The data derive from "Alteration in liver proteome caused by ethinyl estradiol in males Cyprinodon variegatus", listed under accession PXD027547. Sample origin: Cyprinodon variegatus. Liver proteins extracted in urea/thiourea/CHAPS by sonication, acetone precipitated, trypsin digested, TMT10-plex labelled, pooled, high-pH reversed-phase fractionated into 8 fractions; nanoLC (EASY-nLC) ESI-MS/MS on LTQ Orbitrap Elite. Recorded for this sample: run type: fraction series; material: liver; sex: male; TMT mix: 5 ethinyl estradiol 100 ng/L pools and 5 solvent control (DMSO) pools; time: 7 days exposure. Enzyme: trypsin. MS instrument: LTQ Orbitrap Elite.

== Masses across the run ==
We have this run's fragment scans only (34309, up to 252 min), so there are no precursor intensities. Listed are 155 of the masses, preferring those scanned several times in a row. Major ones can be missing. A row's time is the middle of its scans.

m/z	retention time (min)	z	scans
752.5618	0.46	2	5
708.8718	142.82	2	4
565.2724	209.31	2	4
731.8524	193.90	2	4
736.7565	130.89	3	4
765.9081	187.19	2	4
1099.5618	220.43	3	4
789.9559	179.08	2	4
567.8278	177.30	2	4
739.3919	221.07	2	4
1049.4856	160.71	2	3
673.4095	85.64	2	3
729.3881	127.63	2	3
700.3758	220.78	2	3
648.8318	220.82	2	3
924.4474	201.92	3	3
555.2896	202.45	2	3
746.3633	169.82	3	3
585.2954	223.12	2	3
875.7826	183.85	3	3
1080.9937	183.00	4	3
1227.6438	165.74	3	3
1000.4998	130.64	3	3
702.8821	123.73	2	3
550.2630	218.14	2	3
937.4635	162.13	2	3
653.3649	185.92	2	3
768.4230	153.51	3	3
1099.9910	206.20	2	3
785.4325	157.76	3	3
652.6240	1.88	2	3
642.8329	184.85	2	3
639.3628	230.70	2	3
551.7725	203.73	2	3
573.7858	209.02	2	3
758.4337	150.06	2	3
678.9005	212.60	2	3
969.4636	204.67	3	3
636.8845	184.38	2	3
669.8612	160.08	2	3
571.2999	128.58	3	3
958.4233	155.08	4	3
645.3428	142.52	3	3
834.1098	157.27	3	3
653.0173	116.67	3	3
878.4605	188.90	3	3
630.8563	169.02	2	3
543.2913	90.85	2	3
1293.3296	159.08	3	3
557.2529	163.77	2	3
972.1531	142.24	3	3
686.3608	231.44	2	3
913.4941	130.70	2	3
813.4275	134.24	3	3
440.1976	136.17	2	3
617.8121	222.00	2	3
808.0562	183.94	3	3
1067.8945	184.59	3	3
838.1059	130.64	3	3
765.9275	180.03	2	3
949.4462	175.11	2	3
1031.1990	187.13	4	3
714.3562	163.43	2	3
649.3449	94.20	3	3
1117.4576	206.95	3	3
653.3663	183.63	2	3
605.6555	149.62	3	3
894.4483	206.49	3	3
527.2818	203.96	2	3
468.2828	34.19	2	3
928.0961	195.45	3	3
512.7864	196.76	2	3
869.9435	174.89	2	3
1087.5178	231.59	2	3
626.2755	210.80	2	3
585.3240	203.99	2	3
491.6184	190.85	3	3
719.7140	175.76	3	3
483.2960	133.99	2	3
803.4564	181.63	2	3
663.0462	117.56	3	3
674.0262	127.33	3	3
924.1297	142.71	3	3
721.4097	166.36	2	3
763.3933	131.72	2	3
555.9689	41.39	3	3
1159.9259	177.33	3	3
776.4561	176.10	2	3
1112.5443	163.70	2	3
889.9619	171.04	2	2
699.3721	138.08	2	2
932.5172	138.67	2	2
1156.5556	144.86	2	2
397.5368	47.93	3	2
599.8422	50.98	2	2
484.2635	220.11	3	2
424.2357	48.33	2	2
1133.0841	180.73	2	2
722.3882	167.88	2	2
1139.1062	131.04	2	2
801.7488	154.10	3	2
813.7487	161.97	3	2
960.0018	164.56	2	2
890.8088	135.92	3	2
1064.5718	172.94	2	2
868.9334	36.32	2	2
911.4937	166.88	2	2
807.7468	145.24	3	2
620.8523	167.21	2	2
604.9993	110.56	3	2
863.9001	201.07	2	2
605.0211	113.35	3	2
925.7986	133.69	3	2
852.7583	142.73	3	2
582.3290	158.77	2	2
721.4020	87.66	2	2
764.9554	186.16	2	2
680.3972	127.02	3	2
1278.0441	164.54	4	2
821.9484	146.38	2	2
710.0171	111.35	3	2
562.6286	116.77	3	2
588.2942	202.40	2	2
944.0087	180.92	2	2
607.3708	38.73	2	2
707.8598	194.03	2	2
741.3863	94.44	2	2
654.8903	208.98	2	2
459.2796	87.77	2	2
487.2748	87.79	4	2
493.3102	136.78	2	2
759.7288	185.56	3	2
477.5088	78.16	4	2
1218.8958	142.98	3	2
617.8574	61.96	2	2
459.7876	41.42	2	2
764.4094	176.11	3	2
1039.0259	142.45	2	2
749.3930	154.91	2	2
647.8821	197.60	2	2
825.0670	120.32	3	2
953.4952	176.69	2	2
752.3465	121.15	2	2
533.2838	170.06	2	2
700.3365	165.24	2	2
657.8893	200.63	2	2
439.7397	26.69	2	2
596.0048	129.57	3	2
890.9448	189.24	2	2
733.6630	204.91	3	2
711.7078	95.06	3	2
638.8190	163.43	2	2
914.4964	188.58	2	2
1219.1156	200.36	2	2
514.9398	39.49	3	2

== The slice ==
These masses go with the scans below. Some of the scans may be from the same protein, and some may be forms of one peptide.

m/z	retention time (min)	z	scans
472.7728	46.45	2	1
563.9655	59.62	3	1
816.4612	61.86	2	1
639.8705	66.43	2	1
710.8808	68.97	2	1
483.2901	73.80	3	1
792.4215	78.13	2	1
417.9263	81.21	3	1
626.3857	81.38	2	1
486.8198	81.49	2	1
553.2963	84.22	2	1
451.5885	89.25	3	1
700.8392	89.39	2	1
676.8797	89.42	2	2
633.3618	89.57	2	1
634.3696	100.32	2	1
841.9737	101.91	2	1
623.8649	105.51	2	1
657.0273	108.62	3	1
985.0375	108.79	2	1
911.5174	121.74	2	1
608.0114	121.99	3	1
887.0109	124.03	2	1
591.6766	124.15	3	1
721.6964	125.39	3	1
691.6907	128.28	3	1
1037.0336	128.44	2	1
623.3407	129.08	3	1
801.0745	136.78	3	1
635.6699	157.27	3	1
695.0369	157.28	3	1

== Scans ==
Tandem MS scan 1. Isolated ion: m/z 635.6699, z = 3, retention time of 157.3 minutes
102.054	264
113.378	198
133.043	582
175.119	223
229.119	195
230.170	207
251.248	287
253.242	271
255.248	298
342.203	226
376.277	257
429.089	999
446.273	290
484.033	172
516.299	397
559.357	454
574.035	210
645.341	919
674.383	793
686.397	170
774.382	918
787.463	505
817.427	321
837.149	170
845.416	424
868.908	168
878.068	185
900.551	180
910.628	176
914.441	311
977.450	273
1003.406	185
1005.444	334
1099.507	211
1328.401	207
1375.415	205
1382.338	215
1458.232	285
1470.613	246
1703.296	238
Assignment: (tmt)-GAGTEEAC(cam)LIDILASR - 99%
Annotation: [(102.054, "immonium E"), (133.043, "immonium C(cam)"), (175.119, "y1"), (229.119, "internal-ID"), (230.170, "cleaved tag"), (342.203, "internal-LID"), (446.273, "y4"), (516.299, "b4"), (559.357, "y5"), (645.341, "b5"), (674.383, "y6"), (774.382, "b6"), (787.463, "y7"), (817.427, "a7"), (845.416, "b7"), (900.551, "y8"), (977.450, "a8"), (1005.444, "b8")]

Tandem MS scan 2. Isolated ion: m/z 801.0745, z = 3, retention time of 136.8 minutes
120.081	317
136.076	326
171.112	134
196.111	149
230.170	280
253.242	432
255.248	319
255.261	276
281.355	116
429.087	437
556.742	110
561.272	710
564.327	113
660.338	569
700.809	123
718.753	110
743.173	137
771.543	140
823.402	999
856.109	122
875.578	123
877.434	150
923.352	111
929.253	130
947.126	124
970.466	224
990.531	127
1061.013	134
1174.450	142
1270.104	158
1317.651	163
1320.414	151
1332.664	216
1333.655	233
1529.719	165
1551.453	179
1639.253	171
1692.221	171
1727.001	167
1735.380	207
Assignment: (tmt)-ESDVYFVPTSGLSGENLTTR - 90%
Annotation: [(120.081, "immonium F"), (136.076, "immonium Y"), (230.170, "cleaved tag"), (561.272, "b3"), (660.338, "b4"), (823.402, "b5"), (877.434, "y8"), (970.466, "b6"), (990.531, "y9"), (1332.664, "y13")]

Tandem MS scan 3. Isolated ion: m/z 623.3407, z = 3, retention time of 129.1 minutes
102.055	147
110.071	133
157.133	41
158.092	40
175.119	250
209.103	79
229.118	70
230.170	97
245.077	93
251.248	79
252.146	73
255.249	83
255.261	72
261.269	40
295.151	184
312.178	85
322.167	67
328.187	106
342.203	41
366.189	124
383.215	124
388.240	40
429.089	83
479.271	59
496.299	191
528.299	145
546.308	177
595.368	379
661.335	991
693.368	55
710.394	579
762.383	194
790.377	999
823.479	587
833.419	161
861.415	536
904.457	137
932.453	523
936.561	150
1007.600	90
Assignment: (tmt)-GTGTDEAAIIDVLAHR - 99%
Annotation: [(102.055, "immonium E"), (110.071, "immonium H"), (158.092, "y1-17"), (175.119, "y1"), (209.103, "internal-AH"), (229.118, "internal-ID"), (230.170, "cleaved tag"), (245.077, "internal-DE"), (295.151, "y2-17"), (312.178, "y2"), (328.187, "internal-IDV"), (342.203, "internal-IID"), (366.189, "y3-17"), (383.215, "y3"), (388.240, "b2"), (479.271, "y4-17"), (496.299, "y4"), (528.299, "b4-18"), (546.308, "b4"), (595.368, "y5"), (661.335, "b5"), (693.368, "y6-17"), (710.394, "y6"), (762.383, "a6"), (790.377, "b6"), (823.479, "y7"), (833.419, "a7"), (861.415, "b7"), (904.457, "a8"), (932.453, "b8"), (936.561, "y8"), (1007.600, "y9")]

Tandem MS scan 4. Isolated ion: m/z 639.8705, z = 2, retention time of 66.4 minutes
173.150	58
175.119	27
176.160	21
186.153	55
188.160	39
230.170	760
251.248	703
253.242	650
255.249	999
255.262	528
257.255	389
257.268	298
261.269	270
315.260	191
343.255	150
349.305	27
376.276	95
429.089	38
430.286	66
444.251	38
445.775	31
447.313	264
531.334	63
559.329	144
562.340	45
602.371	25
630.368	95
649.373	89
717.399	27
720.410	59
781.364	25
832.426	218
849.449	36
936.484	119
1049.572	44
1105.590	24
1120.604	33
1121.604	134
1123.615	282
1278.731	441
Assignment: (tmt)-ISEASDAK(tmt) - 99%
Annotation: [(230.170, "cleaved tag"), (315.260, "a1"), (343.255, "b1"), (376.276, "y1"), (430.286, "b2"), (447.313, "y2"), (531.334, "a3"), (559.329, "b3"), (562.340, "y3"), (602.371, "a4"), (630.368, "b4"), (649.373, "y4"), (717.399, "b5"), (720.410, "y5"), (832.426, "b6"), (849.449, "y6"), (936.484, "y7"), (1278.731, "precursor")]

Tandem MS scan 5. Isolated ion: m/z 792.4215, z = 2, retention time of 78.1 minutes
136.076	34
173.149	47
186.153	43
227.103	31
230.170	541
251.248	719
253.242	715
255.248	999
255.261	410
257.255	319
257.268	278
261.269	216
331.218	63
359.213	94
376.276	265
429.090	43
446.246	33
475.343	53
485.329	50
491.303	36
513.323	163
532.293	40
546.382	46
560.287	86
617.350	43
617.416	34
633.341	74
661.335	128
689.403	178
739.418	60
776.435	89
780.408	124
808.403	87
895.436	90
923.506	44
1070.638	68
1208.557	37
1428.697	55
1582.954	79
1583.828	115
Assignment: (tmt)-ESNTFSPTDK(tmt) - 99%
Annotation: [(230.170, "cleaved tag"), (331.218, "a1"), (359.213, "b1"), (376.276, "y1"), (446.246, "b2"), (491.303, "y2"), (532.293, "a3"), (560.287, "b3"), (633.341, "a4"), (661.335, "b4"), (689.403, "y4"), (776.435, "y5"), (780.408, "a5"), (808.403, "b5"), (895.436, "b6"), (923.506, "y6"), (1208.557, "b9"), (1583.828, "precursor")]

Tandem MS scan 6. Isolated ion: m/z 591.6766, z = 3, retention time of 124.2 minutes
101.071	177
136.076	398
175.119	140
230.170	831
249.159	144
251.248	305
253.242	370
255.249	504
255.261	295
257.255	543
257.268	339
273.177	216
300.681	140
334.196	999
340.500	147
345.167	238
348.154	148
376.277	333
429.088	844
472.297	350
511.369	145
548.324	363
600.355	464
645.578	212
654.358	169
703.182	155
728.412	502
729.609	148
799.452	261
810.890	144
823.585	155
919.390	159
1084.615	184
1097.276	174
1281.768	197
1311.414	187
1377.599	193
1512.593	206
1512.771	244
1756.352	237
Assignment: (tmt)-EIQQALVDVGDK(tmt) - 99%
Annotation: [(101.071, "immonium Q"), (230.170, "cleaved tag"), (376.277, "y1"), (472.297, "b2"), (548.324, "y3"), (600.355, "b3"), (728.412, "b4"), (799.452, "b5")]

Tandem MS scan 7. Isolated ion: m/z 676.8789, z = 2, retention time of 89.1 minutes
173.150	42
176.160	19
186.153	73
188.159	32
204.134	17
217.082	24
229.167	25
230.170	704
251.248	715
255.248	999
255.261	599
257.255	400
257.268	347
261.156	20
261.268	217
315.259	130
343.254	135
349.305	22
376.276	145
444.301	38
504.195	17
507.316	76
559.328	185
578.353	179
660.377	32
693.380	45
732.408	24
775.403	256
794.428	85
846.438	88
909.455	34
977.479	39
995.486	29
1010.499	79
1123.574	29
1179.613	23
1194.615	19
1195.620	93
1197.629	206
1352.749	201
Assignment: (tmt)-LTDTDAMK(tmt) - 99%
Annotation: [(230.170, "cleaved tag"), (315.259, "a1"), (343.254, "b1"), (376.276, "y1"), (444.301, "b2"), (507.316, "y2"), (559.328, "b3"), (578.353, "y3"), (660.377, "b4"), (693.380, "y4"), (775.403, "b5"), (794.428, "y5"), (846.438, "b6"), (909.455, "y6"), (977.479, "b7"), (1010.499, "y7"), (1352.749, "precursor")]

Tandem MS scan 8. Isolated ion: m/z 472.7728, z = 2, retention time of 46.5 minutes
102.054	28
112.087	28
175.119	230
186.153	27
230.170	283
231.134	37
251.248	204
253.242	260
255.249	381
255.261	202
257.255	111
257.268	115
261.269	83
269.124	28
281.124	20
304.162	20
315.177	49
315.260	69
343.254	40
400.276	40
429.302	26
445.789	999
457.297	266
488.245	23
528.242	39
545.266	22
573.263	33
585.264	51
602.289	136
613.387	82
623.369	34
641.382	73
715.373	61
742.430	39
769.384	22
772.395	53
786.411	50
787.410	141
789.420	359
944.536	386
Assignment: (tmt)-IGGPSER - 99%
Annotation: [(102.054, "immonium E"), (112.087, "immonium R-17"), (175.119, "y1"), (230.170, "cleaved tag"), (304.162, "y2"), (315.260, "a1"), (343.254, "b1"), (400.276, "b2"), (429.302, "a3"), (457.297, "b3"), (488.245, "y4"), (528.242, "y5-17"), (545.266, "y5"), (585.264, "y6-17"), (602.289, "y6"), (613.387, "a5"), (623.369, "b5-18"), (641.382, "b5"), (944.536, "precursor")]

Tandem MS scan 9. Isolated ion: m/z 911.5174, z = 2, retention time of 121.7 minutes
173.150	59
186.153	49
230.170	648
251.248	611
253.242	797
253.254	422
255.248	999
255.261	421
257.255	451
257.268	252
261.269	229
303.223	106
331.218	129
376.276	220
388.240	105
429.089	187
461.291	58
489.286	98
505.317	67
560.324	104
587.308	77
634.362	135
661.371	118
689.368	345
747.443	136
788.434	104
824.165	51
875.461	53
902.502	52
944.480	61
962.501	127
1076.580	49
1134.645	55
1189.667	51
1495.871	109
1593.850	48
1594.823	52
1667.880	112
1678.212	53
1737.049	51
Assignment: (tmt)-TGTAEVSSILEEK(tmt) - 99%
Annotation: [(230.170, "cleaved tag"), (303.223, "a1"), (331.218, "b1"), (376.276, "y1"), (388.240, "b2"), (461.291, "a3"), (489.286, "b3"), (505.317, "y2"), (560.324, "b4"), (634.362, "y3"), (661.371, "a5"), (689.368, "b5"), (747.443, "y4"), (788.434, "b6"), (875.461, "b7"), (902.502, "precursor-18^2"), (944.480, "b8-18"), (962.501, "b8")]

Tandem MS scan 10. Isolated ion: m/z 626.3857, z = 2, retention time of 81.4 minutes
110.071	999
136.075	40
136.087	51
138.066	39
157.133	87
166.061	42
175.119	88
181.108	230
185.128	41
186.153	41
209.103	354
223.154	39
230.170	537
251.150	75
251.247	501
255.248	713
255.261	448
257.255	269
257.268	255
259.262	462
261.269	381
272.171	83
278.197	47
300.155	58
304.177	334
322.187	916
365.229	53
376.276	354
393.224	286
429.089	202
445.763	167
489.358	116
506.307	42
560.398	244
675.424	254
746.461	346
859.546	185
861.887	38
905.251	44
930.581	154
Assignment: ALHALADALK(tmt) - 99%
Annotation: [(110.071, "immonium H"), (157.133, "a2"), (181.108, "internal-HA-28"), (185.128, "b2"), (209.103, "internal-HA"), (223.154, "internal-LH-28"), (230.170, "cleaved tag"), (251.150, "internal-LH"), (300.155, "internal-LAD"), (304.177, "b3-18"), (322.187, "b3"), (365.229, "a4"), (376.276, "y1"), (393.224, "b4"), (489.358, "y2"), (506.307, "b5"), (560.398, "y3"), (675.424, "y4"), (746.461, "y5"), (859.546, "y6"), (930.581, "y7")]

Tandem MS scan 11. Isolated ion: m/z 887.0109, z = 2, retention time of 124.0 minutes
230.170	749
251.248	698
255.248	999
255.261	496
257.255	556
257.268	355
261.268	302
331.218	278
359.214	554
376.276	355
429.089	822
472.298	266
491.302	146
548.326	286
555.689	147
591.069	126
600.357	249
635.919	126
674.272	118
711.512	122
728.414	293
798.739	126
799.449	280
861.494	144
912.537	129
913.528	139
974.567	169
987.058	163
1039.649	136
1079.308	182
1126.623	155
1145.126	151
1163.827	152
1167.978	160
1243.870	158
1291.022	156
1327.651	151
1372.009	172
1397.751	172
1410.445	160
Same neutral mass as scan 6, in a different charge state and at about the same time. Recurring here: that scan's b2, b3, b4, b5, y1 and y3.
Assignment: (tmt)-EIQQALVDVGDK(tmt) - 99%
Annotation: [(230.170, "cleaved tag"), (331.218, "a1"), (359.214, "b1"), (376.276, "y1"), (472.298, "b2"), (491.302, "y2"), (548.326, "y3"), (600.357, "b3"), (728.414, "b4"), (799.449, "b5"), (861.494, "y6"), (912.537, "b6"), (974.567, "y7"), (1126.623, "b8"), (1397.751, "b11")]

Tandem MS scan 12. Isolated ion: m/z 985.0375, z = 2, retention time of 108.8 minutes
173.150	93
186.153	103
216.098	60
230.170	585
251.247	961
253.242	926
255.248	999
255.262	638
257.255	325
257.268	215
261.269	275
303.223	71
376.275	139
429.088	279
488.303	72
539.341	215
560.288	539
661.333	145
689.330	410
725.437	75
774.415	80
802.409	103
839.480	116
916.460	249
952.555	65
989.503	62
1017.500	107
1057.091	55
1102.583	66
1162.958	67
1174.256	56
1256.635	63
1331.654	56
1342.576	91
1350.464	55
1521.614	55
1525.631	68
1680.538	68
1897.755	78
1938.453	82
Assignment: (tmt)-TNDEINTINSVYK(tmt) - 99%
Annotation: [(230.170, "cleaved tag"), (303.223, "a1"), (376.275, "y1"), (539.341, "y2"), (560.288, "b3"), (661.333, "a4"), (689.330, "b4"), (725.437, "y4"), (774.415, "a5"), (802.409, "b5"), (839.480, "y5"), (916.460, "b6"), (952.555, "y6"), (989.503, "a7"), (1017.500, "b7"), (1331.654, "b10")]

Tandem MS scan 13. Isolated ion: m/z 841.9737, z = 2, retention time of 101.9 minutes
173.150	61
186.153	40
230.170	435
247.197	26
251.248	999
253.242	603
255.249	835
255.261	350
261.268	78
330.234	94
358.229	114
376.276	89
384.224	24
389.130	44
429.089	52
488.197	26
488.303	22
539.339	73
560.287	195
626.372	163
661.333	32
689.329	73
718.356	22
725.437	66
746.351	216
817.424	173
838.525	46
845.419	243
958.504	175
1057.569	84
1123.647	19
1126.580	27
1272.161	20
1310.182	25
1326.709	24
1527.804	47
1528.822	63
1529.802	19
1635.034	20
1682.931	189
Assignment: (tmt)-QSDEGVLVSYK(tmt) - 99%
Annotation: [(230.170, "cleaved tag"), (330.234, "a1"), (358.229, "b1"), (376.276, "y1"), (389.130, "internal-SDEG"), (539.339, "y2"), (560.287, "b3"), (626.372, "y3"), (661.333, "a4"), (689.329, "b4"), (718.356, "a5"), (725.437, "y4"), (746.351, "b5"), (817.424, "a6"), (838.525, "y5"), (845.419, "b6"), (958.504, "b7"), (1057.569, "b8"), (1123.647, "y8"), (1682.931, "precursor")]

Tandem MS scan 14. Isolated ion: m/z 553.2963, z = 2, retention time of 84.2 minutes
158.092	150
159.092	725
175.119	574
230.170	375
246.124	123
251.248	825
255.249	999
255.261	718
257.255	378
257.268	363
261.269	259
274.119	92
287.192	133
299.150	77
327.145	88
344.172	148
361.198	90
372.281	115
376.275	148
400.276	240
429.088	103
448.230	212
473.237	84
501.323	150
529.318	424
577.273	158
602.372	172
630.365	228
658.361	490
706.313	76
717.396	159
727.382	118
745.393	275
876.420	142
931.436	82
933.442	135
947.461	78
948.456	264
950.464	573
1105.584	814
Assignment: (tmt)-GLEESWR - 99%
Annotation: [(158.092, "y1-17"), (159.092, "immonium W"), (175.119, "y1"), (230.170, "cleaved tag"), (287.192, "b1"), (344.172, "y2-17"), (361.198, "y2"), (372.281, "a2"), (400.276, "b2"), (448.230, "y3"), (501.323, "a3"), (529.318, "b3"), (577.273, "y4"), (630.365, "a4"), (658.361, "b4"), (706.313, "y5"), (717.396, "a5"), (727.382, "b5-18"), (745.393, "b5"), (1105.584, "precursor")]

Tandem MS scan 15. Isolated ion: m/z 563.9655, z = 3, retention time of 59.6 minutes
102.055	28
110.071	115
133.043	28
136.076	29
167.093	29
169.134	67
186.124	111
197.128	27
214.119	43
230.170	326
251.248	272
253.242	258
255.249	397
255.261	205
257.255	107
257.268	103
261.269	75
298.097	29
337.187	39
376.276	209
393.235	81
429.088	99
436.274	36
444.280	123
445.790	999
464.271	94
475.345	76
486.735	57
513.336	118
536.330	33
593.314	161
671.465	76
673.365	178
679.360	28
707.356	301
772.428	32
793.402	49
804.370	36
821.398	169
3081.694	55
Assignment: (tmt)-YAENNPVC(cam)HK(tmt) - 99%
Annotation: [(102.055, "immonium E"), (110.071, "immonium H"), (133.043, "immonium C(cam)"), (136.076, "immonium Y"), (230.170, "cleaved tag"), (337.187, "y3^2"), (376.276, "y1"), (393.235, "b1"), (436.274, "a2"), (464.271, "b2"), (513.336, "y2"), (593.314, "b3"), (673.365, "y3"), (679.360, "a4"), (707.356, "b4"), (772.428, "y4"), (793.402, "a5"), (804.370, "b5-17"), (821.398, "b5")]

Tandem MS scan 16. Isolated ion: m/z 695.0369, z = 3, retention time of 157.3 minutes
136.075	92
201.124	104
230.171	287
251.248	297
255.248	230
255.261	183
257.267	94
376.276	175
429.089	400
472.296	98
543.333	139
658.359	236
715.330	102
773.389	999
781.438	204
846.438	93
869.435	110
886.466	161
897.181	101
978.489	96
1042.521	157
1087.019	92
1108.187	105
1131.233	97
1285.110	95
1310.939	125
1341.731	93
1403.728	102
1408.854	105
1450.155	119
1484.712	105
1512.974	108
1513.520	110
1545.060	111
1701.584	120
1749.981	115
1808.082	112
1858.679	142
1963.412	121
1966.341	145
Assignment: (tmt)-ELADDLSSELSGNFK(tmt) - 99%
Annotation: [(230.171, "cleaved tag"), (376.276, "y1"), (472.296, "b2"), (543.333, "b3"), (658.359, "b4"), (773.389, "b5"), (781.438, "y5"), (886.466, "b6"), (1042.521, "b8-18")]

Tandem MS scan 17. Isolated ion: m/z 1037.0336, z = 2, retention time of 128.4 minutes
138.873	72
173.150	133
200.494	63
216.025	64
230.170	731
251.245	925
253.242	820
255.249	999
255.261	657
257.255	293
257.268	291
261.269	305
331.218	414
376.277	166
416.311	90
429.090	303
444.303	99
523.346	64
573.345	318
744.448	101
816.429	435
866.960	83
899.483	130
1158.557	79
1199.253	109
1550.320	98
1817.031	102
Assignment: (tmt)-TLEQDVSGDTSGMFK(tmt) - 99%
Annotation: [(230.170, "cleaved tag"), (331.218, "b1"), (376.277, "y1"), (416.311, "a2"), (444.303, "b2"), (523.346, "y2"), (573.345, "b3"), (816.429, "b5"), (899.483, "y6"), (1158.557, "y9")]

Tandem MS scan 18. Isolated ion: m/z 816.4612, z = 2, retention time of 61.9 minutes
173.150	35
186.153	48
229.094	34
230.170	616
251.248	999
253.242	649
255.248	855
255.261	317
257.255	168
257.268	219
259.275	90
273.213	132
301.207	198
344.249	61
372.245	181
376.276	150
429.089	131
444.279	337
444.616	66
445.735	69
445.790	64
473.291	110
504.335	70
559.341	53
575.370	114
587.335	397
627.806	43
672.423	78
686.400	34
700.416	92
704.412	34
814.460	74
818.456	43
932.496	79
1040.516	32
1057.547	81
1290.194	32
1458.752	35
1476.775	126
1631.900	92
Assignment: (tmt)-AATNINNEAQK(tmt) - 99%
Annotation: [(230.170, "cleaved tag"), (273.213, "a1"), (301.207, "b1"), (344.249, "a2"), (372.245, "b2"), (376.276, "y1"), (473.291, "b3"), (504.335, "y2"), (559.341, "a4"), (575.370, "y3"), (587.335, "b4"), (672.423, "a5"), (686.400, "y4-18"), (700.416, "b5"), (704.412, "y4"), (814.460, "b6"), (818.456, "y5"), (932.496, "y6"), (1040.516, "b8-17"), (1057.547, "b8"), (1631.900, "precursor")]

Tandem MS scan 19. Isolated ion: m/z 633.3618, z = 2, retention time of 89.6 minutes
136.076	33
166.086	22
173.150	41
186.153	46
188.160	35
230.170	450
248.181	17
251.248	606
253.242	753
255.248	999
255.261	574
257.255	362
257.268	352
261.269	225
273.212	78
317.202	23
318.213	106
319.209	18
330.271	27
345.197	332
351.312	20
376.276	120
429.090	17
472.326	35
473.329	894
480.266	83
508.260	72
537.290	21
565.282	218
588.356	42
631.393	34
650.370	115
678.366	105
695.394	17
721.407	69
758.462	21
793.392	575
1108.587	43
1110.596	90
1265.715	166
Assignment: (tmt)-DYGLDPK(tmt) - 99%
Annotation: [(136.076, "immonium Y"), (230.170, "cleaved tag"), (317.202, "a1"), (345.197, "b1"), (376.276, "y1"), (473.329, "y2"), (480.266, "a2"), (508.260, "b2"), (537.290, "a3"), (565.282, "b3"), (588.356, "y3"), (650.370, "a4"), (678.366, "b4"), (758.462, "y5"), (793.392, "b5"), (1265.715, "precursor")]

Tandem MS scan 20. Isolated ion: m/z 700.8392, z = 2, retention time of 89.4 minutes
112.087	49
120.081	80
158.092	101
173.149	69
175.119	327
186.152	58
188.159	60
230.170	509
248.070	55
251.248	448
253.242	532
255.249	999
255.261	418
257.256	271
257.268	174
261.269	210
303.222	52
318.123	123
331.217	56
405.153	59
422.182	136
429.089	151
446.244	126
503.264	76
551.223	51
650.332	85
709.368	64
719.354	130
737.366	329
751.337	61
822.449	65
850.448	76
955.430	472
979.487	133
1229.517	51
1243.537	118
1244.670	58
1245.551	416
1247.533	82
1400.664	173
Assignment: (tmt)-TDGFSIESC(cam)R - 99%
Annotation: [(112.087, "immonium R-17"), (120.081, "immonium F"), (158.092, "y1-17"), (175.119, "y1"), (230.170, "cleaved tag"), (303.222, "a1"), (318.123, "y2-17"), (331.217, "b1"), (405.153, "y3-17"), (422.182, "y3"), (446.244, "b2"), (503.264, "b3"), (551.223, "y4"), (650.332, "b4"), (709.368, "a5"), (719.354, "b5-18"), (737.366, "b5"), (751.337, "y6"), (822.449, "a6"), (850.448, "b6"), (955.430, "y8"), (979.487, "b7"), (1400.664, "precursor")]

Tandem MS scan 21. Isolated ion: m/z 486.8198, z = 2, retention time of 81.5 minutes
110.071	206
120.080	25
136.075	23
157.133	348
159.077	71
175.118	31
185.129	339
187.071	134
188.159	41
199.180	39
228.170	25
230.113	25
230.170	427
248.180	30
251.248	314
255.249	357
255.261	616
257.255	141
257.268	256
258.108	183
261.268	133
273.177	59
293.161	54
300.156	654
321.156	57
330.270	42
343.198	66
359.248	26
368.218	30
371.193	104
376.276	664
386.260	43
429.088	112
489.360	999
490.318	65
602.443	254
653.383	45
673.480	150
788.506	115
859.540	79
Assignment: LADAIIK(tmt) - 50%; alternatively IADAIIK(tmt) - 50%
Mass alone cannot separate the I and L versions.
Annotation (best match): [(157.133, "a2"), (159.077, "internal-AD-28"), (185.129, "b2"), (187.071, "internal-AD"), (230.170, "cleaved tag"), (258.108, "internal-ADA"), (300.156, "b3"), (343.198, "a4"), (359.248, "y1-17"), (371.193, "b4"), (376.276, "y1"), (489.360, "y2"), (602.443, "y3"), (673.480, "y4"), (788.506, "y5"), (859.540, "y6")]

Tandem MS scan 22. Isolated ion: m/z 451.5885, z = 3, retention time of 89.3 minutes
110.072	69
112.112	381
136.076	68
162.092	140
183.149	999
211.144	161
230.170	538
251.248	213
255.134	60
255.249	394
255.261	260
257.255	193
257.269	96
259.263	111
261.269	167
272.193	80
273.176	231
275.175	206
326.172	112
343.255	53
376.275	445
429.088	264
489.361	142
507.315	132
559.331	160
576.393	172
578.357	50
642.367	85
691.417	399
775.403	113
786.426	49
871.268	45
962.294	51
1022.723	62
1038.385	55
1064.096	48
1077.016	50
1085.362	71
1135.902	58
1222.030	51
The same neutral mass as scan 7, in a different charge state and at about the same time. The peaks in common include that scan's b1, b3, b5, y1, y2 and y3.
Assignment: (tmt)-LTDTDAMK(tmt) - 90%
Annotation: [(230.170, "cleaved tag"), (343.255, "b1"), (376.275, "y1"), (507.315, "y2"), (559.331, "b3"), (578.357, "y3"), (642.367, "b4-18"), (775.403, "b5")]

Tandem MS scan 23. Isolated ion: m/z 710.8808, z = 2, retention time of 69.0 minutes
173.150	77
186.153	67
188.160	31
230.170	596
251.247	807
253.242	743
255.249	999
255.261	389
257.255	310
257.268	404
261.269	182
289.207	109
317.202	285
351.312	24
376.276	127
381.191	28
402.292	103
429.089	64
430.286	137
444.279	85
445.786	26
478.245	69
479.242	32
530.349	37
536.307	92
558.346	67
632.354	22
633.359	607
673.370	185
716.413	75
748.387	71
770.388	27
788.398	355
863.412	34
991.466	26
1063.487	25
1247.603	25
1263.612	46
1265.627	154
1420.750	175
Assignment: (tmt)-SLQDDPC(cam)K(tmt) - 99%
Annotation: [(230.170, "cleaved tag"), (289.207, "a1"), (317.202, "b1"), (376.276, "y1"), (402.292, "a2"), (430.286, "b2"), (530.349, "a3"), (536.307, "y2"), (558.346, "b3"), (633.359, "y3"), (673.370, "b4"), (748.387, "y4"), (770.388, "b5-18"), (788.398, "b5"), (863.412, "y5"), (991.466, "y6"), (1420.750, "precursor")]

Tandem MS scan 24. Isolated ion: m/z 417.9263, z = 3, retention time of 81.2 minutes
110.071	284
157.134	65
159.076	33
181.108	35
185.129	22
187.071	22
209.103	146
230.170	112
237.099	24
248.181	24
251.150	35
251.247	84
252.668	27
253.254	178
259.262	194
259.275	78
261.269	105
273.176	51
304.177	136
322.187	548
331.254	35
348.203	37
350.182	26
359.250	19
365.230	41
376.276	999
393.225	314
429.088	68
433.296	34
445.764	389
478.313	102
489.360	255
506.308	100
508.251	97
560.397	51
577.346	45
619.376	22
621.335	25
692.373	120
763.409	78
The same neutral mass as scan 10, at another charge and at about the same time. Recurring here: that scan's b2, b3, b4, b5, y1, y2 and y3.
Assignment: ALHALADALK(tmt) - 99%
Annotation: [(110.071, "immonium H"), (157.134, "a2"), (159.076, "internal-AD-28"), (181.108, "internal-HA-28"), (185.129, "b2"), (187.071, "internal-AD"), (209.103, "internal-HA"), (230.170, "cleaved tag"), (251.150, "internal-LH"), (304.177, "b3-18"), (322.187, "b3"), (359.250, "y1-17"), (365.230, "a4"), (376.276, "y1"), (393.225, "b4"), (478.313, "a5"), (489.360, "y2"), (506.308, "b5"), (560.397, "y3"), (577.346, "b6"), (692.373, "b7"), (763.409, "b8")]

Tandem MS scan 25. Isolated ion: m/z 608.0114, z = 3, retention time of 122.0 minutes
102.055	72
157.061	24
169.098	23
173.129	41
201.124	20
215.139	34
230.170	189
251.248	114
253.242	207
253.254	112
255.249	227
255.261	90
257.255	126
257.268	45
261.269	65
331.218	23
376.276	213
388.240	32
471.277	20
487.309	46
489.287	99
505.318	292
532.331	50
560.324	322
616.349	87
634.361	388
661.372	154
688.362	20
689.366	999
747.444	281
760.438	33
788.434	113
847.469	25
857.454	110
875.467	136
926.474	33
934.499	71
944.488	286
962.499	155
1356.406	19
Same neutral mass as scan 9, in a different charge state and at about the same time. Recurring here: that scan's b5, b6, b7, b8, y1, y2, y3 and y4.
Assignment: (tmt)-TGTAEVSSILEEK(tmt) - 99%
Annotation: [(102.055, "immonium E"), (173.129, "internal-SI-28"), (201.124, "internal-SI"), (230.170, "cleaved tag"), (331.218, "b1"), (376.276, "y1"), (388.240, "b2"), (471.277, "b3-18"), (487.309, "y2-18"), (489.287, "b3"), (505.318, "y2"), (532.331, "a4"), (560.324, "b4"), (616.349, "y3-18"), (634.361, "y3"), (661.372, "a5"), (689.366, "b5"), (747.444, "y4"), (760.438, "a6"), (788.434, "b6"), (847.469, "a7"), (857.454, "b7-18"), (875.467, "b7"), (934.499, "a8"), (944.488, "b8-18"), (962.499, "b8")]

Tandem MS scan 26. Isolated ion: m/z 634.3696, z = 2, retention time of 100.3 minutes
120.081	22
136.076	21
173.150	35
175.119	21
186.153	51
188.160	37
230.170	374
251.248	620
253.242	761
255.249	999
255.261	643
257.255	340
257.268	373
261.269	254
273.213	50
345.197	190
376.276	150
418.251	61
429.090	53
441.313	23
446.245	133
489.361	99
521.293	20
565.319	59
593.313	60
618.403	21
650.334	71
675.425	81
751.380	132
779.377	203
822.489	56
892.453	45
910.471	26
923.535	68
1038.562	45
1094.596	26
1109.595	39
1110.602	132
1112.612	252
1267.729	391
Assignment: (tmt)-DTFGELK(tmt) - 99%
Annotation: [(120.081, "immonium F"), (230.170, "cleaved tag"), (345.197, "b1"), (376.276, "y1"), (418.251, "a2"), (446.245, "b2"), (489.361, "y2"), (565.319, "a3"), (593.313, "b3"), (618.403, "y3"), (650.334, "b4"), (675.425, "y4"), (751.380, "a5"), (779.377, "b5"), (822.489, "y5"), (892.453, "b6"), (923.535, "y6"), (1267.729, "precursor")]

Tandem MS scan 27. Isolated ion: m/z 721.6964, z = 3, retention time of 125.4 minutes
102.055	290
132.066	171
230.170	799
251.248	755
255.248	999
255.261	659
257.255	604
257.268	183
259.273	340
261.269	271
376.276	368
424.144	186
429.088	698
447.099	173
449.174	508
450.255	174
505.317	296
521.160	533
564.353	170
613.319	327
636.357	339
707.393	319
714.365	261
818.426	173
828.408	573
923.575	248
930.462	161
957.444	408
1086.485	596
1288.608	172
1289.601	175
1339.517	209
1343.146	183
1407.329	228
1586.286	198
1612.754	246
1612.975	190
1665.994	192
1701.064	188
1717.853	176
Assignment: (tmt)-GYYTNEEIEQAMEK(tmt) - 99%
Annotation: [(102.055, "immonium E"), (230.170, "cleaved tag"), (376.276, "y1"), (450.255, "b2"), (505.317, "y2"), (613.319, "b3"), (636.357, "y3"), (707.393, "y4"), (714.365, "b4"), (818.426, "y5-17"), (828.408, "b5"), (957.444, "b6"), (1086.485, "b7")]

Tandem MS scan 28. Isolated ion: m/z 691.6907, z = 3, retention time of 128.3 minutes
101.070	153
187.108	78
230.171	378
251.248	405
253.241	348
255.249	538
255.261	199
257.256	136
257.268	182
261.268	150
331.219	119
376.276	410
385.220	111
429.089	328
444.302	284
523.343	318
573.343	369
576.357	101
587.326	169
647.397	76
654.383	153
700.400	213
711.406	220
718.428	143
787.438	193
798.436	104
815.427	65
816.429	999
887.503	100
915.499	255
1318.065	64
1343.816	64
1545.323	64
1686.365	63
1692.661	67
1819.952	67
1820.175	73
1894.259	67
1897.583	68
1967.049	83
Same neutral mass as scan 17, in a different charge state and at about the same time. Recurring here: that scan's b1, b2, b3, b5, y1 and y2.
Assignment: (tmt)-TLEQDVSGDTSGMFK(tmt) - 99%
Annotation: [(101.070, "immonium Q"), (187.108, "internal-VS"), (230.171, "cleaved tag"), (331.219, "b1"), (376.276, "y1"), (444.302, "b2"), (523.343, "y2"), (573.343, "b3"), (654.383, "y3"), (711.406, "y4"), (798.436, "y5"), (816.429, "b5"), (887.503, "a6"), (915.499, "b6")]
Probably mixed in: (tmt)-IEDLSQQAQLAAAEK(tmt)/3 at m/z 691.72, with y3 576.357, b3 587.326, y5 718.428, b5 787.438

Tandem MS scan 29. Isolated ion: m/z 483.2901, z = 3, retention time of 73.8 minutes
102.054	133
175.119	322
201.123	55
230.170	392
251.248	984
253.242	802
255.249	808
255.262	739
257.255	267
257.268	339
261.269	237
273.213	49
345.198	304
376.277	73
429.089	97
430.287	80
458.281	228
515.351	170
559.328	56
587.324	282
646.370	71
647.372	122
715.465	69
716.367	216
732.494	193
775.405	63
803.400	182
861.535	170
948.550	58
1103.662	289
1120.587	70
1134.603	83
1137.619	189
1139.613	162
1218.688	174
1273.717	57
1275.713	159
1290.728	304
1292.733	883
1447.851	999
Assignment: (tmt)-DIEESIK(tmt)R - 99%
Annotation: [(102.054, "immonium E"), (175.119, "y1"), (230.170, "cleaved tag"), (345.198, "b1"), (430.287, "a2"), (458.281, "b2"), (515.351, "y2-17"), (559.328, "a3"), (587.324, "b3"), (715.465, "y4-17"), (716.367, "b4"), (732.494, "y4"), (775.405, "a5"), (803.400, "b5"), (861.535, "y5"), (1103.662, "y7"), (1447.851, "precursor")]

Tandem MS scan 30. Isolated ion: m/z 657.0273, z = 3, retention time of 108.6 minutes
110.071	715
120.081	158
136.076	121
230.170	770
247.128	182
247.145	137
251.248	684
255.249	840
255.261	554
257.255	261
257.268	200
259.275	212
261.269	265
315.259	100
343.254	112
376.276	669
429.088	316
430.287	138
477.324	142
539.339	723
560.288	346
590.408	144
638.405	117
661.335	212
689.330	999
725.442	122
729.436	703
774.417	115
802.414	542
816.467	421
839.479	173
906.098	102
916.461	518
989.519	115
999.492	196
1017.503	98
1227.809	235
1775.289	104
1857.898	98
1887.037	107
The same neutral mass as scan 12, at another charge and at about the same time. Shared peaks include that scan's b4, b5, b6, b7, y1, y2, y4 and y5.
Assignment: (tmt)-TNDEINTINSVYK(tmt) - 99%
Annotation: [(136.076, "immonium Y"), (230.170, "cleaved tag"), (376.276, "y1"), (539.339, "y2"), (560.288, "b3"), (638.405, "y3"), (661.335, "a4"), (689.330, "b4"), (725.442, "y4"), (774.417, "a5"), (802.414, "b5"), (839.479, "y5"), (916.461, "b6"), (999.492, "b7-18"), (1017.503, "b7")]

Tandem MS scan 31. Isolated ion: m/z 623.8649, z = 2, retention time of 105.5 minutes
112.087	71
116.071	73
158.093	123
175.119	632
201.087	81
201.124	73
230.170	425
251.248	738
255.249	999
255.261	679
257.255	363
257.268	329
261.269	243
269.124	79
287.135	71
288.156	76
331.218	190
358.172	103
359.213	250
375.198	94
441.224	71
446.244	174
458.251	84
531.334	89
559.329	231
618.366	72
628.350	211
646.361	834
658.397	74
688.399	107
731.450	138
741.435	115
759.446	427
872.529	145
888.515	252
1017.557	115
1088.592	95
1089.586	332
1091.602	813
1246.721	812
Assignment: (tmt)-ESLSILAER - 99%
Annotation: [(112.087, "immonium R-17"), (158.093, "y1-17"), (175.119, "y1"), (230.170, "cleaved tag"), (287.135, "y2-17"), (288.156, "internal-SLS"), (331.218, "a1"), (358.172, "y3-17"), (359.213, "b1"), (375.198, "y3"), (446.244, "b2"), (531.334, "a3"), (559.329, "b3"), (618.366, "a4"), (628.350, "b4-18"), (646.361, "b4"), (688.399, "y6"), (731.450, "a5"), (741.435, "b5-18"), (759.446, "b5"), (872.529, "b6"), (888.515, "y8"), (1246.721, "precursor")]

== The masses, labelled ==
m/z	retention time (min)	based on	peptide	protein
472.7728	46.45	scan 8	(tmt)-IGGPSER	Fumarate lyase N-terminal domain-containing protein (A0A3Q2G996)
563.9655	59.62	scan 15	(tmt)-YAENNPVC(cam)HK(tmt)	Starch-binding domain-containing protein 1 (A0A3Q2DRS7)
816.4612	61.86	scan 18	(tmt)-AATNINNEAQK(tmt)	Amine oxidase (A0A3Q2EIN7)
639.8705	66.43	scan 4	(tmt)-ISEASDAK(tmt)	ATP synthase subunit alpha (A0A3Q2G3Z7)
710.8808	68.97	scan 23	(tmt)-SLQDDPC(cam)K(tmt)	Starch-binding domain-containing protein 1 (A0A3Q2DRS7)
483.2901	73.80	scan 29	(tmt)-DIEESIK(tmt)R	Annexin (A0A3Q2DIX8)
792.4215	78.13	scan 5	(tmt)-ESNTFSPTDK(tmt)	Starch-binding domain-containing protein 1 (A0A3Q2DRS7)
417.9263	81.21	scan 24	ALHALADALK(tmt)	Alanine--glyoxylate aminotransferase (A0A3Q2FHK7)
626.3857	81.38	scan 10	ALHALADALK(tmt)	Alanine--glyoxylate aminotransferase (A0A3Q2FHK7)
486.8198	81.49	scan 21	LADAIIK(tmt) (I or L uncertain)	Fumarate lyase N-terminal domain-containing protein (A0A3Q2G996)
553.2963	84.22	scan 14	(tmt)-GLEESWR	Alanine--glyoxylate aminotransferase (A0A3Q2FHK7)
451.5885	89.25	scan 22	(tmt)-LTDTDAMK(tmt)	ATP synthase subunit alpha (A0A3Q2G3Z7)
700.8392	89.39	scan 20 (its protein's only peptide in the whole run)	(tmt)-TDGFSIESC(cam)R	Calpain-1 catalytic subunit (A0A3Q2FZS6) (rests on one peptide)
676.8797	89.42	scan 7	(tmt)-LTDTDAMK(tmt)	ATP synthase subunit alpha (A0A3Q2G3Z7)
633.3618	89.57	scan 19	(tmt)-DYGLDPK(tmt)	Fumarate lyase N-terminal domain-containing protein (A0A3Q2G996)
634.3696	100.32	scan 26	(tmt)-DTFGELK(tmt)	Fumarate lyase N-terminal domain-containing protein (A0A3Q2G996)
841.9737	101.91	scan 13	(tmt)-QSDEGVLVSYK(tmt)	Amine oxidase (A0A3Q2EIN7)
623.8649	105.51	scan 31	(tmt)-ESLSILAER	Alanine--glyoxylate aminotransferase (A0A3Q2FHK7)
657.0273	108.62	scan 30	(tmt)-TNDEINTINSVYK(tmt)	Annexin (A0A3Q2DIX8)
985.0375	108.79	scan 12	(tmt)-TNDEINTINSVYK(tmt)	Annexin (A0A3Q2DIX8)
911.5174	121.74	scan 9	(tmt)-TGTAEVSSILEEK(tmt)	ATP synthase subunit alpha (A0A3Q2G3Z7)
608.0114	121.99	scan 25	(tmt)-TGTAEVSSILEEK(tmt)	ATP synthase subunit alpha (A0A3Q2G3Z7)
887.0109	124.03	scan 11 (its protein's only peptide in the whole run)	(tmt)-EIQQALVDVGDK(tmt)	Ufm1-specific protease 2 (A0A3Q2CUA6) (rests on one peptide)
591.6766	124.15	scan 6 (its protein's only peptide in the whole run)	(tmt)-EIQQALVDVGDK(tmt)	Ufm1-specific protease 2 (A0A3Q2CUA6) (rests on one peptide)
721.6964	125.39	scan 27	(tmt)-GYYTNEEIEQAMEK(tmt)	Alanine--glyoxylate aminotransferase (A0A3Q2FHK7)
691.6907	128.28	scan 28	(tmt)-TLEQDVSGDTSGMFK(tmt)	Annexin (A0A3Q2DIX8)
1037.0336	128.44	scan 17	(tmt)-TLEQDVSGDTSGMFK(tmt)	Annexin (A0A3Q2DIX8)
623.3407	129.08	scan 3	(tmt)-GTGTDEAAIIDVLAHR	Annexin (A0A3Q2DIX8)
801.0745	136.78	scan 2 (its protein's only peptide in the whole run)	(tmt)-ESDVYFVPTSGLSGENLTTR	HBS1-like protein (A0A3Q2C7C4) (rests on one peptide)
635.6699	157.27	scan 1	(tmt)-GAGTEEAC(cam)LIDILASR	Annexin (A0A3Q2DIX8)
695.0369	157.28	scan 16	(tmt)-ELADDLSSELSGNFK(tmt)	Annexin (A0A3Q2DIX8)

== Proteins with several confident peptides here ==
- Scans 1, 3, 12, 16, 17, 28, 29 and 30: 6 peptides of Annexin (A0A3Q2DIX8). These scans cover residues 31-46, 65-79, 103-131, 137-151 and 221-228 of its 320 residues.
- Scans 4, 7, 9, 22 and 25: 3 peptides of ATP synthase subunit alpha (A0A3Q2G3Z7). These scans cover residues 45-57, 262-269 and 531-538 of its 551 residues.
- Scans 5, 15 and 23: 3 peptides of Starch-binding domain-containing protein 1 (A0A3Q2DRS7). These scans cover residues 50-57, 83-92 and 213-222 of its 335 residues.
- Scans 8, 19, 21 and 26: 4 peptides of Fumarate lyase N-terminal domain-containing protein (A0A3Q2G996). These scans cover residues 44-50, 70-76 and 98-111 of its 137 residues.
- Scans 10, 14, 24, 27 and 31: 4 peptides of Alanine--glyoxylate aminotransferase (A0A3Q2FHK7). These scans cover residues 168-181, 311-326 and 413-422 of its 429 residues.
- Scans 13 and 18: 2 peptides of Amine oxidase (A0A3Q2EIN7). These scans cover residues 311-321 and 522-532 of its 533 residues.